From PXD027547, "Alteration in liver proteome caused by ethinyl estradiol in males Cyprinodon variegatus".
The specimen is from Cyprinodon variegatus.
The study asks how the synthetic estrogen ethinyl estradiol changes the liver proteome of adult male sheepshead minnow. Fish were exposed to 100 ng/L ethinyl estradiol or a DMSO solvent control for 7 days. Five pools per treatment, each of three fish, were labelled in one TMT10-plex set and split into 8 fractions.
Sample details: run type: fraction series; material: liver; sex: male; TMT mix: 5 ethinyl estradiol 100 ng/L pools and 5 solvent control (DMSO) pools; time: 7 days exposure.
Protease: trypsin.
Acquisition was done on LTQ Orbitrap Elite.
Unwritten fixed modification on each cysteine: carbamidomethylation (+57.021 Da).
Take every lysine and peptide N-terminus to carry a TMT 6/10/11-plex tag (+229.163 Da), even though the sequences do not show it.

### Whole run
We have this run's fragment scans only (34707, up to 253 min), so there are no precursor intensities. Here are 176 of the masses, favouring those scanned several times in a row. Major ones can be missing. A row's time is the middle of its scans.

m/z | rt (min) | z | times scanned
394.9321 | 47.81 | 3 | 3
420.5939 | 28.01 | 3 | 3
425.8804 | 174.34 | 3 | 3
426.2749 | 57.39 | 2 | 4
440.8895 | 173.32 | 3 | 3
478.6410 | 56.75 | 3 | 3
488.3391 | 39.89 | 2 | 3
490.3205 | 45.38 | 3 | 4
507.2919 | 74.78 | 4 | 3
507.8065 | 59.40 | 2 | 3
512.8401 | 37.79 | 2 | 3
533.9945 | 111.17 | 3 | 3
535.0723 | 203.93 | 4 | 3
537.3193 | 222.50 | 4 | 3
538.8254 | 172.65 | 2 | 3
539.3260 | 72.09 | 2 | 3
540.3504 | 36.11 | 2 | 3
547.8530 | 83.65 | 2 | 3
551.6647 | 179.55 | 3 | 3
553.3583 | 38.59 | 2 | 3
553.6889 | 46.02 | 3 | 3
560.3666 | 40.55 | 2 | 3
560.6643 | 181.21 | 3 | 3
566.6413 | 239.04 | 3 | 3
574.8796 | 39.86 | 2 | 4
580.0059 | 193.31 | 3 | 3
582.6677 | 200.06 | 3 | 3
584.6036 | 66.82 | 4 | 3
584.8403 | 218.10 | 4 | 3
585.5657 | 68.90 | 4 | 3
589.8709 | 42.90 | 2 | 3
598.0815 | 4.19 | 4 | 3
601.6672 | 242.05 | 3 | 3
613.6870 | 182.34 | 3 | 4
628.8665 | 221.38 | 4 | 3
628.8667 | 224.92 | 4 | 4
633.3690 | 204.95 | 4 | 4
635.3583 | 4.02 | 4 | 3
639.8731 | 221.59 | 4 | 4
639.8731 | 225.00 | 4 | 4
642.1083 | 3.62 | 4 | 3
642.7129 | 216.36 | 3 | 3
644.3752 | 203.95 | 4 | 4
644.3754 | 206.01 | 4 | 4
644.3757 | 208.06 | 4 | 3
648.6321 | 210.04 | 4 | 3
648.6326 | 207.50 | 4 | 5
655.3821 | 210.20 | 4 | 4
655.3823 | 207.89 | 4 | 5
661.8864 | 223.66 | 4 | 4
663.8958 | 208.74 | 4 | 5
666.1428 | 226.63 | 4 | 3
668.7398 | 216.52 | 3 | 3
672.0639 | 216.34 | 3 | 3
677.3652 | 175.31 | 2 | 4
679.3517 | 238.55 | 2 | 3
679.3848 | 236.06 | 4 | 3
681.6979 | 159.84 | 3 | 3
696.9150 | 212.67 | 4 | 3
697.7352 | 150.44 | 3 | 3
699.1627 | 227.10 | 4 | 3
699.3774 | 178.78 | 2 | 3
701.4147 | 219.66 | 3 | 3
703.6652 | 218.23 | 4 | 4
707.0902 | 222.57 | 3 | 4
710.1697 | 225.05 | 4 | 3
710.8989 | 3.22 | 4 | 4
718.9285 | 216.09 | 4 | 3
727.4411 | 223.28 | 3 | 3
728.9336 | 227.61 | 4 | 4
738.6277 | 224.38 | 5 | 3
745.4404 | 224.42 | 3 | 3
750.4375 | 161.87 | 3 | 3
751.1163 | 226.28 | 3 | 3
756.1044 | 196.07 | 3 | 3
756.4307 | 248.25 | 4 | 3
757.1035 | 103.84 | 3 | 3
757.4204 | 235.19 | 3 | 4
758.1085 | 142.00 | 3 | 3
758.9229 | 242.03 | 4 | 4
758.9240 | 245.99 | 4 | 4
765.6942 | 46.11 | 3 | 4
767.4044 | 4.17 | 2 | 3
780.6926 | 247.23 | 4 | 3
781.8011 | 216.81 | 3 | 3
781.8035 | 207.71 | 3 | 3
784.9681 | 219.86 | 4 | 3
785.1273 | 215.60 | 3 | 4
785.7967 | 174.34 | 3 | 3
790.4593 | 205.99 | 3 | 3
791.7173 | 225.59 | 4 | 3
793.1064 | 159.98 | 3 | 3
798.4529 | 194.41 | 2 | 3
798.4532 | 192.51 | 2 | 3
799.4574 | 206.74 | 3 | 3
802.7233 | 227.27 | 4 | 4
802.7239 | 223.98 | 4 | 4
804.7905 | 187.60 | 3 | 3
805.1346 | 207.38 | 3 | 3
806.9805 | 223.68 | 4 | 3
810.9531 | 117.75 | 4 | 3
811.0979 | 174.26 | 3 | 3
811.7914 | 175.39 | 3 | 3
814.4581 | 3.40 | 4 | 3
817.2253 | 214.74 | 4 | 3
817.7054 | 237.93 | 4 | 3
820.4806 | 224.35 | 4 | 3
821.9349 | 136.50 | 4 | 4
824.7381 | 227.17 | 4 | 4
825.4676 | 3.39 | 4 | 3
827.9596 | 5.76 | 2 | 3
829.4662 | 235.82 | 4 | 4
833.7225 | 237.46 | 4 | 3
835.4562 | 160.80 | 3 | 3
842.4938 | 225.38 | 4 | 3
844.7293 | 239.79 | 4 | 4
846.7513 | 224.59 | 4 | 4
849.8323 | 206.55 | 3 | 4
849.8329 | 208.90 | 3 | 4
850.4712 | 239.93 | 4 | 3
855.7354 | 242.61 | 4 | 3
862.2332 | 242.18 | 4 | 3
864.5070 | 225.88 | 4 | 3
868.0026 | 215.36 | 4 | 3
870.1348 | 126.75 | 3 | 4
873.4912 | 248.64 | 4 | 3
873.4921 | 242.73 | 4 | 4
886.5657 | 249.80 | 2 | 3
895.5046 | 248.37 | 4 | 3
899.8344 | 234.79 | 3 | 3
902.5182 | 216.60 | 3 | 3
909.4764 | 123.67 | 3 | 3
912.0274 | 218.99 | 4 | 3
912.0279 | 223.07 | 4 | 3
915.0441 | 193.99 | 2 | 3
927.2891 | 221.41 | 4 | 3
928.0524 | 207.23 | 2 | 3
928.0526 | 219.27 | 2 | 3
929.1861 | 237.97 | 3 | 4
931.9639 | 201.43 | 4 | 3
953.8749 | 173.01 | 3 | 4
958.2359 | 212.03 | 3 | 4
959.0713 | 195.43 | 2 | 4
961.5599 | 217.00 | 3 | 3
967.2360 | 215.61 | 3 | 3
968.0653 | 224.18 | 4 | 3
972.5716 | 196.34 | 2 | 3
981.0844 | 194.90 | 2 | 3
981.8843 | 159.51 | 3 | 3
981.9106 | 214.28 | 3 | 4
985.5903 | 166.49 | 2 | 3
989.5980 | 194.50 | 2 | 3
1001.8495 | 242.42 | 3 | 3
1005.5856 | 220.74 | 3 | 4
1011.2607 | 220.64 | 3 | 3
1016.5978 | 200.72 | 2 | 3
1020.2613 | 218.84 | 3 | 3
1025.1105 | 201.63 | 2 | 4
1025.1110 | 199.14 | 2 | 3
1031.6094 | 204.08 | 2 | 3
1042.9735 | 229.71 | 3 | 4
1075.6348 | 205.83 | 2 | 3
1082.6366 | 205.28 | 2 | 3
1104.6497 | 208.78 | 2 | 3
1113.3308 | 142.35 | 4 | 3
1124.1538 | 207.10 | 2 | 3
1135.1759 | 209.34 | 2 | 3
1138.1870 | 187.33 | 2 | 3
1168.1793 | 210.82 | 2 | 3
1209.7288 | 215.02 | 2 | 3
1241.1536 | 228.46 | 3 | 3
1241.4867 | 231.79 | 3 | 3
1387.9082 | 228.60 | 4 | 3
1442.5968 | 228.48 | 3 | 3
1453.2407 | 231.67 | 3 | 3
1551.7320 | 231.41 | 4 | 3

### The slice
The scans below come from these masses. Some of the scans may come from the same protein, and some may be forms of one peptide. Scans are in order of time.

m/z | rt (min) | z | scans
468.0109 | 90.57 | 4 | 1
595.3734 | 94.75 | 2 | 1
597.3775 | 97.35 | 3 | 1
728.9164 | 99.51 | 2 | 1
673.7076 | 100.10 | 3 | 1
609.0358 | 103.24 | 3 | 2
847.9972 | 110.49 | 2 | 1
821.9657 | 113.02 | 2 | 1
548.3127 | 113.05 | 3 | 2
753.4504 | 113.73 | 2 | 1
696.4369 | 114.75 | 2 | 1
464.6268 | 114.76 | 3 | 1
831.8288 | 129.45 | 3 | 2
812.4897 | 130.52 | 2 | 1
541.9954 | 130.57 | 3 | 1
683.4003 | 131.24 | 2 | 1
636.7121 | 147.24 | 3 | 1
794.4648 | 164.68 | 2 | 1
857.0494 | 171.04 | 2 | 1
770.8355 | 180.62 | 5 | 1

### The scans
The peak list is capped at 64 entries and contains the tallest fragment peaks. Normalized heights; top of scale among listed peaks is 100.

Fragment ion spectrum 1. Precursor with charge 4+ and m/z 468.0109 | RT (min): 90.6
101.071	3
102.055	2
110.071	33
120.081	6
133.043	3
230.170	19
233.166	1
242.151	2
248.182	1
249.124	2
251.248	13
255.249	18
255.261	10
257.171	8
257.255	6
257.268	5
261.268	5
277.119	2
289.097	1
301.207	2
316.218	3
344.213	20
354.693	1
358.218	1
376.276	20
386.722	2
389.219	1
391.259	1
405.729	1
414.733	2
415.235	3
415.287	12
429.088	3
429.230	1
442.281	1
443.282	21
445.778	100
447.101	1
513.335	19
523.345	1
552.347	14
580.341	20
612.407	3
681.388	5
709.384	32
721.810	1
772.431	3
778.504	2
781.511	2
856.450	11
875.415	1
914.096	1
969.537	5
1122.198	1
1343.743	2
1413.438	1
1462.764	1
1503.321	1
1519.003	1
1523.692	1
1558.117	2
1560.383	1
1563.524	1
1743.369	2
Sequence: NVHEFLQCVHK
Probability: 99%
Source protein: Carnitine O-palmitoyltransferase 2, mitochondrial (A0A3Q2CFS4)
What each peak is: immonium Q = 101.071, immonium E = 102.055, immonium H = 110.071, immonium F = 120.081, immonium C(cam) = 133.043, intact tag = 230.170, int(LQ) = 242.151, int(EF-CO) = 249.124, y2++ = 257.171, int(EF) = 277.119, int(QC) = 289.097, a1 = 316.218, b1 = 344.213, y1 = 376.276, y4++ = 386.722, int(FLQ) = 389.219, a2 = 415.287, b2 = 443.282, y2 = 513.335, a3 = 552.347, b3 = 580.341, y3 = 612.407, a4 = 681.388, b4 = 709.384, y4 = 772.431, b5 = 856.450, b6 = 969.537

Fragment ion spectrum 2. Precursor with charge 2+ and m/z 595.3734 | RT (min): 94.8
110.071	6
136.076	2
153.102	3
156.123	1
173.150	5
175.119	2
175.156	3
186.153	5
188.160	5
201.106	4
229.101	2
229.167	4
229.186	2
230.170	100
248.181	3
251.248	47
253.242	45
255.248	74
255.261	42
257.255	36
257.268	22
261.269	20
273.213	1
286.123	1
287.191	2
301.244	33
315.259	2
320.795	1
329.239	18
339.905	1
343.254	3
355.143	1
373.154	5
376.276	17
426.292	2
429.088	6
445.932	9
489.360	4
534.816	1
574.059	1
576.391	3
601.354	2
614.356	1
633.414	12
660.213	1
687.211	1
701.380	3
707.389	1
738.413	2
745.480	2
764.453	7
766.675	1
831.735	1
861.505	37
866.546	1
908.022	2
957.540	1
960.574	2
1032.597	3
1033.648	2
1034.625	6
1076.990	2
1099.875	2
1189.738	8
Sequence: VPMGSIK
Probability: 99%
Source protein: Ubiquitin family domain containing 1 (A0A3Q2EB07)
What each peak is: intact tag = 230.170, int(PMG) = 286.123, a1 = 301.244, b1 = 329.239, int(PMGS) = 373.154, y1 = 376.276, b2 = 426.292, y2 = 489.360, y3 = 576.391, b4 = 614.356, y4 = 633.414, b5 = 701.380, y5 = 764.453, y6 = 861.505, parent = 1189.738

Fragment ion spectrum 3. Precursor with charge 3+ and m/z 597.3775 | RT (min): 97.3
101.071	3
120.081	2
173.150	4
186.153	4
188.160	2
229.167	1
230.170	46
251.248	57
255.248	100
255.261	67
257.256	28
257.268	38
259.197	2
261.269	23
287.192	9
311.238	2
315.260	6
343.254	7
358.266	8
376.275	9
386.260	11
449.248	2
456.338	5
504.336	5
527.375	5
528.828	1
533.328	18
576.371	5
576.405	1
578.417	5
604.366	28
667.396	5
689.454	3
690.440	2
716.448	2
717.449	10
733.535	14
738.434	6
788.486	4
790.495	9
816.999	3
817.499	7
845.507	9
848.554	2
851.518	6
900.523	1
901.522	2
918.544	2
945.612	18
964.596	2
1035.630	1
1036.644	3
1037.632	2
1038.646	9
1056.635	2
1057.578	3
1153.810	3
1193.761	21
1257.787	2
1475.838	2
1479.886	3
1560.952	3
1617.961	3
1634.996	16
Sequence: GVFAIQPDKK
Probability: 99%
Source protein: NADH-cytochrome b5 reductase (A0A3Q2D5K5)
What each peak is: immonium Q = 101.071, immonium F = 120.081, intact tag = 230.170, a1 = 259.197, b1 = 287.192, a2 = 358.266, y1 = 376.275, b2 = 386.260, y5-NH3++ = 528.828, b3 = 533.328, a4 = 576.371, b4 = 604.366, a5 = 689.454, b5 = 717.449, y2 = 733.535, b6 = 845.507, y3 = 848.554, y4 = 945.612, y5-NH3 = 1056.635, b8 = 1057.578, y7 = 1257.787

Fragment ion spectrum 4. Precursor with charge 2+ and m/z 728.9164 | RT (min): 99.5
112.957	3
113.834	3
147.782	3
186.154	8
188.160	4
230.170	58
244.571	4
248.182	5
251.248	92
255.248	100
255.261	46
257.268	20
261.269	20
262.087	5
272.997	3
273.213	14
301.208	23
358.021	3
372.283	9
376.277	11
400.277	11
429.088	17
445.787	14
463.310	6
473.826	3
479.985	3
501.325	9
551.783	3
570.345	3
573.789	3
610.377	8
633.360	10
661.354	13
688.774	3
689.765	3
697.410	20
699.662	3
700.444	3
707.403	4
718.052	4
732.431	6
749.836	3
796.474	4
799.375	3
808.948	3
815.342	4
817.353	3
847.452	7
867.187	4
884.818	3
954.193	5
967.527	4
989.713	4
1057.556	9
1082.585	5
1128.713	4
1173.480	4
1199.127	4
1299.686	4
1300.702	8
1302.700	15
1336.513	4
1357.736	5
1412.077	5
Sequence: AVTCVSFSK
Probability: 99%
Source protein: EMAP like 2 (A0A3Q2D147)
What each peak is: intact tag = 230.170, a1 = 273.213, b1 = 301.208, a2 = 372.283, y1 = 376.277, b2 = 400.277, y2 = 463.310, b3 = 501.325, y3 = 610.377, a4 = 633.360, b4 = 661.354, y4 = 697.410, y5 = 796.474, b6 = 847.452, y7 = 1057.556

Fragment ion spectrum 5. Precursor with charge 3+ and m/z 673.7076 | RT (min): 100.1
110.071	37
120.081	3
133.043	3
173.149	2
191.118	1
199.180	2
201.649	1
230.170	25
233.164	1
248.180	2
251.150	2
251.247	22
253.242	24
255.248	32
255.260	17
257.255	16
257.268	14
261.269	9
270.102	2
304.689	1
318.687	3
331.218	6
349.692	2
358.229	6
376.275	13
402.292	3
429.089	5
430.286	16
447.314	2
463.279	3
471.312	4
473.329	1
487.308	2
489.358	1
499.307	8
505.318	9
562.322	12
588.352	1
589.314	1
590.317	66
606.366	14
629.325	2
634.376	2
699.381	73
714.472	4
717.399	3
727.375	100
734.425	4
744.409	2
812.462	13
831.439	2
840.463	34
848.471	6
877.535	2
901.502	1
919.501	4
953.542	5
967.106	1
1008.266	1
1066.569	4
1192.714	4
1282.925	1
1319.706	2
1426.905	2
Sequence: TVCHLLFANQTEK
Probability: 99%
Source protein: NADH-cytochrome b5 reductase (A0A3Q2D5K5)
What each peak is: immonium H = 110.071, immonium F = 120.081, immonium C(cam) = 133.043, intact tag = 230.170, int(HL) = 251.150, b1 = 331.218, y1 = 376.275, a2 = 402.292, b2 = 430.286, y2-H2O = 487.308, y2 = 505.318, a3 = 562.322, y3-H2O = 588.352, b3 = 590.317, y3 = 606.366, a4 = 699.381, y4-NH3 = 717.399, b4 = 727.375, y4 = 734.425, a5 = 812.462, y5-NH3 = 831.439, b5 = 840.463, y5 = 848.471, y6-H2O = 901.502, y6 = 919.501, b6 = 953.542, y7 = 1066.569

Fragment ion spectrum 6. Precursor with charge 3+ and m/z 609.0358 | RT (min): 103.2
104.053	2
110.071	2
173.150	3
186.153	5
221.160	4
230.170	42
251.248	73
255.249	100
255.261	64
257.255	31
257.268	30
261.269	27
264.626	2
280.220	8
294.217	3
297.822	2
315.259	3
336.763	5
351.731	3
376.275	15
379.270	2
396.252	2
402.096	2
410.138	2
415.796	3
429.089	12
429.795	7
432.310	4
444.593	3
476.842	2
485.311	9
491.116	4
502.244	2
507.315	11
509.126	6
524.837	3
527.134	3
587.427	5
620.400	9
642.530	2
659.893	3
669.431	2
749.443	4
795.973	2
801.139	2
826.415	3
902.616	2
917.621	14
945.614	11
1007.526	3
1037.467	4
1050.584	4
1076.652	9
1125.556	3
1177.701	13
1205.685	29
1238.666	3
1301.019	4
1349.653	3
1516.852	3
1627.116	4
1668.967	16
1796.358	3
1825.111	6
Sequence: KLGTSMELMK
Probability: 99%
Source protein: PROP1-like PPR domain-containing protein (A0A3Q2E421)
What each peak is: immonium M = 104.053, intact tag = 230.170, b1++ = 294.217, y1 = 376.275, b3++ = 379.270, b4++ = 429.795, y2 = 507.315, b1 = 587.427, y3 = 620.400, b8++ = 659.893, y4 = 749.443, a5 = 917.621, b5 = 945.614, b6 = 1076.652, a7 = 1177.701, b7 = 1205.685, y9 = 1238.666

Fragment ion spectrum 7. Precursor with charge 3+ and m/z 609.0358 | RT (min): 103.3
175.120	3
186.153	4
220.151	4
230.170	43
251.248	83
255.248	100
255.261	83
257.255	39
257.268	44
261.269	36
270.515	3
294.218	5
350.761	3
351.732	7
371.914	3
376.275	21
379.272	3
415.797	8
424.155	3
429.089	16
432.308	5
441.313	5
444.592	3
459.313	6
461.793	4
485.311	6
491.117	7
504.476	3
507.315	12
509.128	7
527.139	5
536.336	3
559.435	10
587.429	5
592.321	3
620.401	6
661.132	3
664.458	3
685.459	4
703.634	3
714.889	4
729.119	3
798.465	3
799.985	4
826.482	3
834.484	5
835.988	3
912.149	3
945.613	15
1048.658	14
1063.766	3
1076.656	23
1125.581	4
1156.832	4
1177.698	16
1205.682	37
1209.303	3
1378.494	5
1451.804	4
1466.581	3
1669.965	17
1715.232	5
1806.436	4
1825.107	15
The same precursor as scan 6 and at about the same time. Recurring here: that scan's b1++, b3++, b5, b6, b7, y1, y2 and y3.
Sequence: KLGTSMELMK
Probability: 99%
Source protein: PROP1-like PPR domain-containing protein (A0A3Q2E421)
What each peak is: intact tag = 230.170, b1++ = 294.218, b2++ = 350.761, y1 = 376.275, b3++ = 379.272, y2 = 507.315, a1 = 559.435, b1 = 587.429, y3 = 620.401, b5 = 945.613, a6 = 1048.658, b6 = 1076.656, y8 = 1125.581, a7 = 1177.698, b7 = 1205.682

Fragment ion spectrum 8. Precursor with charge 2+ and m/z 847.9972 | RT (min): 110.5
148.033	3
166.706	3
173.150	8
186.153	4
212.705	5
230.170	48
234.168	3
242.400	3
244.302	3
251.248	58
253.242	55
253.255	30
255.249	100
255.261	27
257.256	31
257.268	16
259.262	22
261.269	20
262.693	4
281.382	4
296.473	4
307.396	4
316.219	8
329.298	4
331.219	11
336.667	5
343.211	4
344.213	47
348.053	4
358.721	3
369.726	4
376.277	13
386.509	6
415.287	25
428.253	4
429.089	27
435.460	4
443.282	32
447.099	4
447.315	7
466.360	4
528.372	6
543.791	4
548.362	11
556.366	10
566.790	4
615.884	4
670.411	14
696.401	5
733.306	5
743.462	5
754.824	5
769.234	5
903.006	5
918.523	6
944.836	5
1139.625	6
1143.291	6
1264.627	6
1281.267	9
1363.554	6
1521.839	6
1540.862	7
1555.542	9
Sequence: NVINTFTQTAK
Probability: 99%
Source protein: NADPH:adrenodoxin oxidoreductase, mitochondrial (A0A3Q2E0K1)
What each peak is: intact tag = 230.170, a1 = 316.219, b1 = 344.213, y1 = 376.277, a2 = 415.287, int(VINT) = 428.253, b2 = 443.282, y2 = 447.315, a3 = 528.372, y3 = 548.362, b3 = 556.366, b4 = 670.411, b6 = 918.523, y8 = 1139.625

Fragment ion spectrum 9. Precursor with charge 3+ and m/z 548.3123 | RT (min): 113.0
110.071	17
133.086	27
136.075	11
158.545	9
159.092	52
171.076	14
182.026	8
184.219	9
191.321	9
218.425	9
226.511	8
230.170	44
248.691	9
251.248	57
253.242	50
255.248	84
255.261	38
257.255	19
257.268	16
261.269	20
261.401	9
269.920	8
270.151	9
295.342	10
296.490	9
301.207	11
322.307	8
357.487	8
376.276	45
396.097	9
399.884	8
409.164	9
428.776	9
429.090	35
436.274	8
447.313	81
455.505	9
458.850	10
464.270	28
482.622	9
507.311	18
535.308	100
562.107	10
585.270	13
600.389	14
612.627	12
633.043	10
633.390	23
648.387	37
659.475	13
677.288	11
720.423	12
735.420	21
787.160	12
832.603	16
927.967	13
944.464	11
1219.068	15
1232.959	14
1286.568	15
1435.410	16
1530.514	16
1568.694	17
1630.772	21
Sequence: AYAISTSSWAK
Probability: 99%
Source protein: Apolipoprotein M (A0A3Q2EHY2)
What each peak is: immonium Y = 136.075, immonium W = 159.092, intact tag = 230.170, b1 = 301.207, y1 = 376.276, a2 = 436.274, y2 = 447.313, b2 = 464.270, a3 = 507.311, b3 = 535.308, y3 = 633.390, b4 = 648.387, y4 = 720.423, b5 = 735.420

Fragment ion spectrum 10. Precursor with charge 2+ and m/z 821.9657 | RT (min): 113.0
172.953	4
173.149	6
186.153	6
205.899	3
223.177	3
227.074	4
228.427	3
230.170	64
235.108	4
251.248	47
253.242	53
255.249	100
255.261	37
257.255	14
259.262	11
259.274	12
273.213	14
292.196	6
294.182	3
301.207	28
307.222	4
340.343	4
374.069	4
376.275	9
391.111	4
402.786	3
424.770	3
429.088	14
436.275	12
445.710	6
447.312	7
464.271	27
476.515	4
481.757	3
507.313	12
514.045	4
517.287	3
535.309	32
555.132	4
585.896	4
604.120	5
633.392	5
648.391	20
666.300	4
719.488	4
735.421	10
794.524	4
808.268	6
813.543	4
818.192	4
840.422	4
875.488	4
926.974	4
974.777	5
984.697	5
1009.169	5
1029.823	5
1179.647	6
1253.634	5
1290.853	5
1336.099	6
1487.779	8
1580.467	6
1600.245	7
Same neutral mass as scan 9, at another charge and at about the same time. Shared peaks include that scan's b1, b2, b3, b4, b5, y1, y2 and y3.
Sequence: AYAISTSSWAK
Probability: 99%
Source protein: Apolipoprotein M (A0A3Q2EHY2)
What each peak is: intact tag = 230.170, a1 = 273.213, b1 = 301.207, y1 = 376.275, a2 = 436.275, y2 = 447.312, b2 = 464.271, a3 = 507.313, b3 = 535.309, y3 = 633.392, b4 = 648.391, b5 = 735.421, y9 = 1179.647

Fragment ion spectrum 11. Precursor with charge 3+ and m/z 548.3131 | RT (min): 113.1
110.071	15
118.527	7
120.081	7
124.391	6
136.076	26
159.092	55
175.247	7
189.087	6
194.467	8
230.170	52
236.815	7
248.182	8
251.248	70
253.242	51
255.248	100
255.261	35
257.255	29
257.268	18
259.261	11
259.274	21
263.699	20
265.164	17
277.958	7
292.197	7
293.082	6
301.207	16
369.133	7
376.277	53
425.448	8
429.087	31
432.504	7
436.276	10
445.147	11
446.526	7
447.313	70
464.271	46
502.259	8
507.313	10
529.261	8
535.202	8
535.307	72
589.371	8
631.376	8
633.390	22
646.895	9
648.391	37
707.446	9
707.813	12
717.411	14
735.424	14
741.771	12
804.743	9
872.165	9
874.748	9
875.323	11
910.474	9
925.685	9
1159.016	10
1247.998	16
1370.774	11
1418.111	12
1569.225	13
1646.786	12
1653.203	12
Same neutral mass as scan 10, at another charge and at about the same time. Recurring here: that scan's b1, b2, b3, b4, b5, y1, y2 and y3.
Sequence: AYAISTSSWAK
Probability: 99%
Source protein: Apolipoprotein M (A0A3Q2EHY2)
What each peak is: immonium Y = 136.076, immonium W = 159.092, intact tag = 230.170, b1 = 301.207, y1 = 376.277, a2 = 436.276, y2 = 447.313, b2 = 464.271, a3 = 507.313, b3 = 535.307, y3 = 633.390, b4 = 648.391, b5-H2O = 717.411, b5 = 735.424

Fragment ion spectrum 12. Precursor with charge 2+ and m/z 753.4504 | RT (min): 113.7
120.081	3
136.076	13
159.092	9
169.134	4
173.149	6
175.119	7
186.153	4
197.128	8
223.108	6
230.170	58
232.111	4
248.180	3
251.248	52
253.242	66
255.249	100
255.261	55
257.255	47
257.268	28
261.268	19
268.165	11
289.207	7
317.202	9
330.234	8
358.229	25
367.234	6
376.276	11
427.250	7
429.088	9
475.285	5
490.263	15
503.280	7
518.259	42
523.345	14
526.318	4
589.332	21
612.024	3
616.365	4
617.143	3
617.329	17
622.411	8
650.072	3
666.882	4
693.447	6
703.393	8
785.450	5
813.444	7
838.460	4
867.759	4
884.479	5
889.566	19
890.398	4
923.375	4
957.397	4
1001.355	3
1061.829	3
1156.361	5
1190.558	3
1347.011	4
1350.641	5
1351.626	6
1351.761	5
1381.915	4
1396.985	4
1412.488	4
Sequence: QCVPVAVFK
Probability: 99%
Source protein: GTP-binding nuclear protein Ran (A0A3Q2DE94)
What each peak is: immonium F = 120.081, intact tag = 230.170, int(PVA) = 268.165, a1 = 330.234, b1 = 358.229, int(VPVA) = 367.234, y1 = 376.276, a2 = 490.263, b2 = 518.259, y2 = 523.345, a3 = 589.332, b3 = 617.329, y3 = 622.411, y4 = 693.447, a5 = 785.450, b5 = 813.444, b6 = 884.479, y6 = 889.566

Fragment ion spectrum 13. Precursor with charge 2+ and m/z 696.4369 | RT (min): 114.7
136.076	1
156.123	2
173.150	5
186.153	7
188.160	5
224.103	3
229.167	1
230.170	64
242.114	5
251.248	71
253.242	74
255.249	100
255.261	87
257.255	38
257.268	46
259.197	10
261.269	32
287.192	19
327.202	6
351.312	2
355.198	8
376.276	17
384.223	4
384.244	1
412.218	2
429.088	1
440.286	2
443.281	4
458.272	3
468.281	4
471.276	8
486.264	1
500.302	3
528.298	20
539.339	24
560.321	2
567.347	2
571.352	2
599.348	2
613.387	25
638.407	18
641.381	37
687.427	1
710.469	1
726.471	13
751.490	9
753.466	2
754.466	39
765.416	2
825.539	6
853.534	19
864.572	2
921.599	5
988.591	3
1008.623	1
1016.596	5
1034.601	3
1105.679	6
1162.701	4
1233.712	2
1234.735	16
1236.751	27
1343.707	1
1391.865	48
Sequence: GPSGLLVYK
Probability: 99%
Source protein: NADH-cytochrome b5 reductase (A0A3Q2D5K5)
What each peak is: immonium Y = 136.076, int(PSG-H2O) = 224.103, intact tag = 230.170, int(PSG) = 242.114, a1 = 259.197, b1 = 287.192, int(PSGL) = 355.198, y1 = 376.276, b2 = 384.244, a3 = 443.281, int(PSGLL) = 468.281, b3 = 471.276, a4 = 500.302, b4 = 528.298, y2 = 539.339, int(PSGLLV) = 567.347, a5 = 613.387, y3 = 638.407, b5 = 641.381, parent-H2O++ = 687.427, a6 = 726.471, y4 = 751.490, b6 = 754.466, a7 = 825.539, b7 = 853.534, y5 = 864.572, y6 = 921.599, y7 = 1008.623, b8 = 1016.596, y8 = 1105.679, parent = 1391.865

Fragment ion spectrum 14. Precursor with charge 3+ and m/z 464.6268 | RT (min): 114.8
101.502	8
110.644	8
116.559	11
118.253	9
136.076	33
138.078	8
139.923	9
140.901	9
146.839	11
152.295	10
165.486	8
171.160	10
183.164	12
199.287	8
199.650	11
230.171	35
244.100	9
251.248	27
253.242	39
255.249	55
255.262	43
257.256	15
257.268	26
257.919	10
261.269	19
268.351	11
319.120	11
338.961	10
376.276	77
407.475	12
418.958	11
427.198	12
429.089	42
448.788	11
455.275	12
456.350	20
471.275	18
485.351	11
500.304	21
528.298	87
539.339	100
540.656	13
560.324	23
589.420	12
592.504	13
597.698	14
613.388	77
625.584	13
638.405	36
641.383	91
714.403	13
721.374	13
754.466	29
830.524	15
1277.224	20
Same neutral mass as scan 13, at another charge and at about the same time. The peaks in common include scan 13's b3, b4, b5, b6, y1, y2 and y3.
Sequence: GPSGLLVYK
Probability: 99%
Source protein: NADH-cytochrome b5 reductase (A0A3Q2D5K5)
What each peak is: immonium Y = 136.076, intact tag = 230.171, y1 = 376.276, b3 = 471.275, a4 = 500.304, b4 = 528.298, y2 = 539.339, a5 = 613.388, y3 = 638.405, b5 = 641.383, b6 = 754.466

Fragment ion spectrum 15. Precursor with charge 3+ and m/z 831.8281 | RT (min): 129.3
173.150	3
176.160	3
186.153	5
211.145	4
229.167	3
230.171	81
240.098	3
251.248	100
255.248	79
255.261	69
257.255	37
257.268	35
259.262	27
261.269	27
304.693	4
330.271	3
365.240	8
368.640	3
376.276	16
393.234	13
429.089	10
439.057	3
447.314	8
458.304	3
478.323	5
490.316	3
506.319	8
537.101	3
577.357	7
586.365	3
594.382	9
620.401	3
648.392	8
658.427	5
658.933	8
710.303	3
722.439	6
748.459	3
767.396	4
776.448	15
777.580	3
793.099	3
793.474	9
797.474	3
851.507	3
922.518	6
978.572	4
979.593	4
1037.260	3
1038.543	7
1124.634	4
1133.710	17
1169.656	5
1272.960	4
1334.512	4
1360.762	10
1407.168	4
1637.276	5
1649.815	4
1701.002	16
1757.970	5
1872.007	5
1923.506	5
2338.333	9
Sequence: YLAAQKPLLDEAQFAK
Probability: 99%
Source protein: Carnitine O-palmitoyltransferase 2, mitochondrial (A0A3Q2CFS4)
What each peak is: intact tag = 230.171, a1 = 365.240, y1 = 376.276, b1 = 393.234, y2 = 447.314, a2 = 478.323, b2 = 506.319, b3 = 577.357, y3 = 594.382, a4 = 620.401, b4 = 648.392, y4 = 722.439, a5 = 748.459, b5 = 776.448, y5 = 793.474, y6 = 922.518, b6 = 1133.710, y10 = 1360.762, b11 = 1701.002

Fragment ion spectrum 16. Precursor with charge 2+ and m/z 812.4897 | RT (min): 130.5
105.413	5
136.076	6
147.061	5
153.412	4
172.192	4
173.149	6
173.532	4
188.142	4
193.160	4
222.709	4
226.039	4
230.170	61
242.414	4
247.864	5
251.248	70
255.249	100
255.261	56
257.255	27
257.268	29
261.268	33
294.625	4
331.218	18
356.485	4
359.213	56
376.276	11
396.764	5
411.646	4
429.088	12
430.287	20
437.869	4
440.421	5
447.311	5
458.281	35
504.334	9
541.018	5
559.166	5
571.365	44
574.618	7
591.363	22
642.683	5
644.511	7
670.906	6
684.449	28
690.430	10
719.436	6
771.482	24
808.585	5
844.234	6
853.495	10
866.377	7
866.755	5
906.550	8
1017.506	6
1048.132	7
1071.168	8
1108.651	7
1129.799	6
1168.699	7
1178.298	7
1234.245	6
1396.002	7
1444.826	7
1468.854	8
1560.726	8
Sequence: EVLLSYVSQK
Probability: 99%
Source protein: PROP1-like PPR domain-containing protein (A0A3Q2E421)
What each peak is: immonium Y = 136.076, intact tag = 230.170, a1 = 331.218, b1 = 359.213, y1 = 376.276, a2 = 430.287, b2 = 458.281, y2 = 504.334, b3 = 571.365, y3 = 591.363, b4 = 684.449, y4 = 690.430, b5 = 771.482, y5 = 853.495

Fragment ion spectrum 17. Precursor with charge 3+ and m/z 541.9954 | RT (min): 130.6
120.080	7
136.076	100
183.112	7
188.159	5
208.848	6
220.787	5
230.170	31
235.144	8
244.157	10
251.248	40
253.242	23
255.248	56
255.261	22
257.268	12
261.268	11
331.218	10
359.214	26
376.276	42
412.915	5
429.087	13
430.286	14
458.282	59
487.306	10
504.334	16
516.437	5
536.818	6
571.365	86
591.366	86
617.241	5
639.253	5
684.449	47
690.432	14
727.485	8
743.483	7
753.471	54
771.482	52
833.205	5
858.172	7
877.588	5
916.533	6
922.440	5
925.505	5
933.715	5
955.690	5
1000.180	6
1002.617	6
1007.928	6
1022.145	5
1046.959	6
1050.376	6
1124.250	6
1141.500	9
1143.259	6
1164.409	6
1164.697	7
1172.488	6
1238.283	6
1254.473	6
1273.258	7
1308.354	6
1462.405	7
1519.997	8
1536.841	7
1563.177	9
Same neutral mass as scan 16, at another charge and at about the same time. Shared peaks include that scan's b2, b3, b4, b5, y1, y2, y3 and y4.
Sequence: EVLLSYVSQK
Probability: 99%
Source protein: PROP1-like PPR domain-containing protein (A0A3Q2E421)
What each peak is: immonium Y = 136.076, intact tag = 230.170, y2-NH3++ = 244.157, a1 = 331.218, b1 = 359.214, y1 = 376.276, a2 = 430.286, b2 = 458.282, y2-NH3 = 487.306, y2 = 504.334, b3 = 571.365, y3 = 591.366, b4 = 684.449, y4 = 690.432, a5 = 743.483, b5-H2O = 753.471, b5 = 771.482, b6-H2O = 916.533

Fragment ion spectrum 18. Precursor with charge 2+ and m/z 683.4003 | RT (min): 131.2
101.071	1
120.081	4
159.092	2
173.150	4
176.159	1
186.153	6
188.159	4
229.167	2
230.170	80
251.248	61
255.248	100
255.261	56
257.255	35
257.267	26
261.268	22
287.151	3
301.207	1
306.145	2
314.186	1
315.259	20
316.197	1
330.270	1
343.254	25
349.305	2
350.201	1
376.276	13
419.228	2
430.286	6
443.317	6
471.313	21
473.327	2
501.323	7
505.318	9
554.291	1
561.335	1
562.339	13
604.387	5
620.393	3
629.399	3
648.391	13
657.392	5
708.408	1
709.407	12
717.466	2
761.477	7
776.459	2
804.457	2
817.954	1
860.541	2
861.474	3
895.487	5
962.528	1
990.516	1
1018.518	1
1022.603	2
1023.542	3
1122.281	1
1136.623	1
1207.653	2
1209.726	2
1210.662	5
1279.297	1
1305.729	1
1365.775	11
Sequence: LQWFGEK
Probability: 99%
Source protein: PROP1-like PPR domain-containing protein (A0A3Q2E421)
What each peak is: immonium Q = 101.071, immonium F = 120.081, immonium W = 159.092, intact tag = 230.170, a1 = 315.259, b1 = 343.254, y1 = 376.276, a2 = 443.317, b2 = 471.313, y2 = 505.318, y3 = 562.339, a3 = 629.399, b3 = 657.392, y4 = 709.407, a4 = 776.459, b4 = 804.457, b5 = 861.474, y5 = 895.487, a6 = 962.528, b6 = 990.516, y6 = 1023.542
Likely interfering peptide: ISAFIVEK (2+, m/z 682.93): b2 = 430.286, b3 = 501.323, y3 = 604.387, b4 = 648.391, y4 = 717.466, b5 = 761.477, b6 = 860.541, y7 = 1022.603

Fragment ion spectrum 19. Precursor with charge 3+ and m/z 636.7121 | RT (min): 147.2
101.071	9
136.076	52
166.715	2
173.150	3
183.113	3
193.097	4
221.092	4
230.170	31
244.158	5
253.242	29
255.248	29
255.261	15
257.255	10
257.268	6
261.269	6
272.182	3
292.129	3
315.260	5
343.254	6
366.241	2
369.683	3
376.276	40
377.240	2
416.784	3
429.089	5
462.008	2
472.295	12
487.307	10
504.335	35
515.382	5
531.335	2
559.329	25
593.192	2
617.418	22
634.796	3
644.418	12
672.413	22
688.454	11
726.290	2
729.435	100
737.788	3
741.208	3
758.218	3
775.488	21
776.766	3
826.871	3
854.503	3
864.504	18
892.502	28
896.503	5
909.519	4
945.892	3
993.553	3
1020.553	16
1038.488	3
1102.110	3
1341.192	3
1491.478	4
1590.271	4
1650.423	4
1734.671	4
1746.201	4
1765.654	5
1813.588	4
Sequence: IESLGYQLSALQK
Probability: 99%
Source protein: Lamin B2 (A0A3Q2CXX1)
What each peak is: immonium Q = 101.071, immonium Y = 136.076, int(GY-CO) = 193.097, int(GY) = 221.092, intact tag = 230.170, y2-NH3++ = 244.158, int(YQ) = 292.129, a1 = 315.260, b1 = 343.254, y1 = 376.276, b2 = 472.295, y2-NH3 = 487.307, y2 = 504.335, a3 = 531.335, b3 = 559.329, y3 = 617.418, a4 = 644.418, b4 = 672.413, y4 = 688.454, b5 = 729.435, y5 = 775.488, a6 = 864.504, b6 = 892.502, b7 = 1020.553

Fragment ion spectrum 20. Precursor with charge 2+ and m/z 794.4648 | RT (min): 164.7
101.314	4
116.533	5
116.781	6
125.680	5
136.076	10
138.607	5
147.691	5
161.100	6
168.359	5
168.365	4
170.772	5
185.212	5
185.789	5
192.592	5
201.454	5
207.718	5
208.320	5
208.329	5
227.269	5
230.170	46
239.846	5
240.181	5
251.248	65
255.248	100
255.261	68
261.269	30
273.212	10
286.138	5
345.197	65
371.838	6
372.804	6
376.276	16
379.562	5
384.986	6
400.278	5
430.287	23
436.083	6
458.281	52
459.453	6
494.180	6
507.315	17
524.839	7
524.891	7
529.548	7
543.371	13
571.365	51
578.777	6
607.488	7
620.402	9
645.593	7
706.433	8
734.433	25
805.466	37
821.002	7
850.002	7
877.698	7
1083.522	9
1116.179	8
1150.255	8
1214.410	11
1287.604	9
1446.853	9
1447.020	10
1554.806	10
Sequence: DILYAYLMK
Probability: 99%
Source protein: PROP1-like PPR domain-containing protein (A0A3Q2E421)
What each peak is: immonium Y = 136.076, intact tag = 230.170, b1 = 345.197, y1 = 376.276, a2 = 430.287, b2 = 458.281, y2 = 507.315, a3 = 543.371, b3 = 571.365, y3 = 620.402, a4 = 706.433, b4 = 734.433, b5 = 805.466

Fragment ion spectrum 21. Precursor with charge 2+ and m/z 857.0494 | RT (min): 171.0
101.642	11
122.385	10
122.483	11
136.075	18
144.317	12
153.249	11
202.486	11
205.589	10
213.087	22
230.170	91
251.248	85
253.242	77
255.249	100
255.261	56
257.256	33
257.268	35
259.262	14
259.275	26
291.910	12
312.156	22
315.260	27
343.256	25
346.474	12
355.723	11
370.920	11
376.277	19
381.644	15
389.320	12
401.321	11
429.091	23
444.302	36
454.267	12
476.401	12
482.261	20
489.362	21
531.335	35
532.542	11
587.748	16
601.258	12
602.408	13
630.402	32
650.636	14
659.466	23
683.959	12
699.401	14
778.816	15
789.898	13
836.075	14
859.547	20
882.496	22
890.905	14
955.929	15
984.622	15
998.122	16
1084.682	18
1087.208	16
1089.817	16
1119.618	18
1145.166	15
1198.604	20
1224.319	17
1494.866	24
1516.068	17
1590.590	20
Sequence: LTSVPDVIGILK
Probability: 80%
Source protein: Disease resistance R13L4/SHOC-2-like LRR domain-containing protein (A0A3Q2FV82), if the peptide is right
What each peak is: intact tag = 230.170, a1 = 315.260, b1 = 343.256, y1 = 376.277, b2 = 444.302, y2 = 489.362, b3 = 531.335, a4 = 602.408, b4 = 630.402, y4 = 659.466

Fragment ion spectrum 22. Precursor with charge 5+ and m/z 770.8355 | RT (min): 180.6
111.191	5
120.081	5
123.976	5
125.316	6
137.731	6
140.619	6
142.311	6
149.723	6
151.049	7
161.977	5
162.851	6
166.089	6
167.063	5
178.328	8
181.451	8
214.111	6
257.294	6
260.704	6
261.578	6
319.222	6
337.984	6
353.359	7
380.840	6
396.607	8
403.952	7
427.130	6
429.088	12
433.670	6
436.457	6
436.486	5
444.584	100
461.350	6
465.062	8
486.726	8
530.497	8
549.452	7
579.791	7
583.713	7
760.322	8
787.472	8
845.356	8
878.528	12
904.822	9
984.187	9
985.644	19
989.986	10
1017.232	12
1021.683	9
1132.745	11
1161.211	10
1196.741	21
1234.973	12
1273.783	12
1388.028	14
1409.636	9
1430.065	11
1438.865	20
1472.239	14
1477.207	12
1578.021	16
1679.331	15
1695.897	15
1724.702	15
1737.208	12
Sequence: KLIGDPNLEFVAMPALAPPEVQMDPSLAAK
Probability: 60%
Source protein: GTP-binding nuclear protein Ran (A0A3Q2DE94), if the peptide is right
What each peak is: immonium F = 120.081, b12++ = 878.528, b5 = 985.644, b7 = 1196.741, b9 = 1438.865

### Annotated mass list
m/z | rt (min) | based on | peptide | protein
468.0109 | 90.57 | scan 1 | NVHEFLQCVHK | Carnitine O-palmitoyltransferase 2, mitochondrial (A0A3Q2CFS4)
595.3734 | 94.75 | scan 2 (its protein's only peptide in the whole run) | VPMGSIK | Ubiquitin family domain containing 1 (A0A3Q2EB07) (rests on one peptide)
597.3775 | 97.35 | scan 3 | GVFAIQPDKK | NADH-cytochrome b5 reductase (A0A3Q2D5K5)
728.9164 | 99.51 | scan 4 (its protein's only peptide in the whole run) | AVTCVSFSK | EMAP like 2 (A0A3Q2D147) (rests on one peptide)
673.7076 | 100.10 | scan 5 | TVCHLLFANQTEK | NADH-cytochrome b5 reductase (A0A3Q2D5K5)
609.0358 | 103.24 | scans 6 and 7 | KLGTSMELMK | PROP1-like PPR domain-containing protein (A0A3Q2E421)
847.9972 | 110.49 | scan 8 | NVINTFTQTAK | NADPH:adrenodoxin oxidoreductase, mitochondrial (A0A3Q2E0K1)
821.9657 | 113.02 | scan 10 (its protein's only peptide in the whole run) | AYAISTSSWAK | Apolipoprotein M (A0A3Q2EHY2) (rests on one peptide)
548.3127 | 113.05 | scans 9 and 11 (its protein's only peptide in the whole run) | AYAISTSSWAK | Apolipoprotein M (A0A3Q2EHY2) (rests on one peptide)
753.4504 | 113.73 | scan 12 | QCVPVAVFK | GTP-binding nuclear protein Ran (A0A3Q2DE94)
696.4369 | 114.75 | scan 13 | GPSGLLVYK | NADH-cytochrome b5 reductase (A0A3Q2D5K5)
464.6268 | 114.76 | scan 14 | GPSGLLVYK | NADH-cytochrome b5 reductase (A0A3Q2D5K5)
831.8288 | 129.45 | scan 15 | YLAAQKPLLDEAQFAK | Carnitine O-palmitoyltransferase 2, mitochondrial (A0A3Q2CFS4)
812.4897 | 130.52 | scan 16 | EVLLSYVSQK | PROP1-like PPR domain-containing protein (A0A3Q2E421)
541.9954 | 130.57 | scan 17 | EVLLSYVSQK | PROP1-like PPR domain-containing protein (A0A3Q2E421)
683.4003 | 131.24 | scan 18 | LQWFGEK | PROP1-like PPR domain-containing protein (A0A3Q2E421)
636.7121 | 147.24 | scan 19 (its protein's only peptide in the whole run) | IESLGYQLSALQK | Lamin B2 (A0A3Q2CXX1) (rests on one peptide)
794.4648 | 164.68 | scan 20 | DILYAYLMK | PROP1-like PPR domain-containing protein (A0A3Q2E421)
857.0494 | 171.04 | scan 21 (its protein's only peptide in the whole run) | LTSVPDVIGILK (uncertain) | Disease resistance R13L4/SHOC-2-like LRR domain-containing protein (A0A3Q2FV82), if the peptide is right (rests on one peptide)
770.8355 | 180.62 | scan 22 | KLIGDPNLEFVAMPALAPPEVQMDPSLAAK (uncertain) | GTP-binding nuclear protein Ran (A0A3Q2DE94), if the peptide is right

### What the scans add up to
- Scans 1 and 15: 2 peptides of Carnitine O-palmitoyltransferase 2, mitochondrial (A0A3Q2CFS4). These scans cover residues 74-89 and 642-652 of its 667 residues.
- Scans 3, 5, 13 and 14: 3 peptides of NADH-cytochrome b5 reductase (A0A3Q2D5K5). These scans cover residues 142-150, 153-162 and 200-212 of its 299 residues.
- Scans 6, 7, 16, 17, 18 and 20: 4 peptides of PROP1-like PPR domain-containing protein (A0A3Q2E421). These scans cover residues 433-442, 943-949, 1307-1316 and 1340-1348 of its 1421 residues.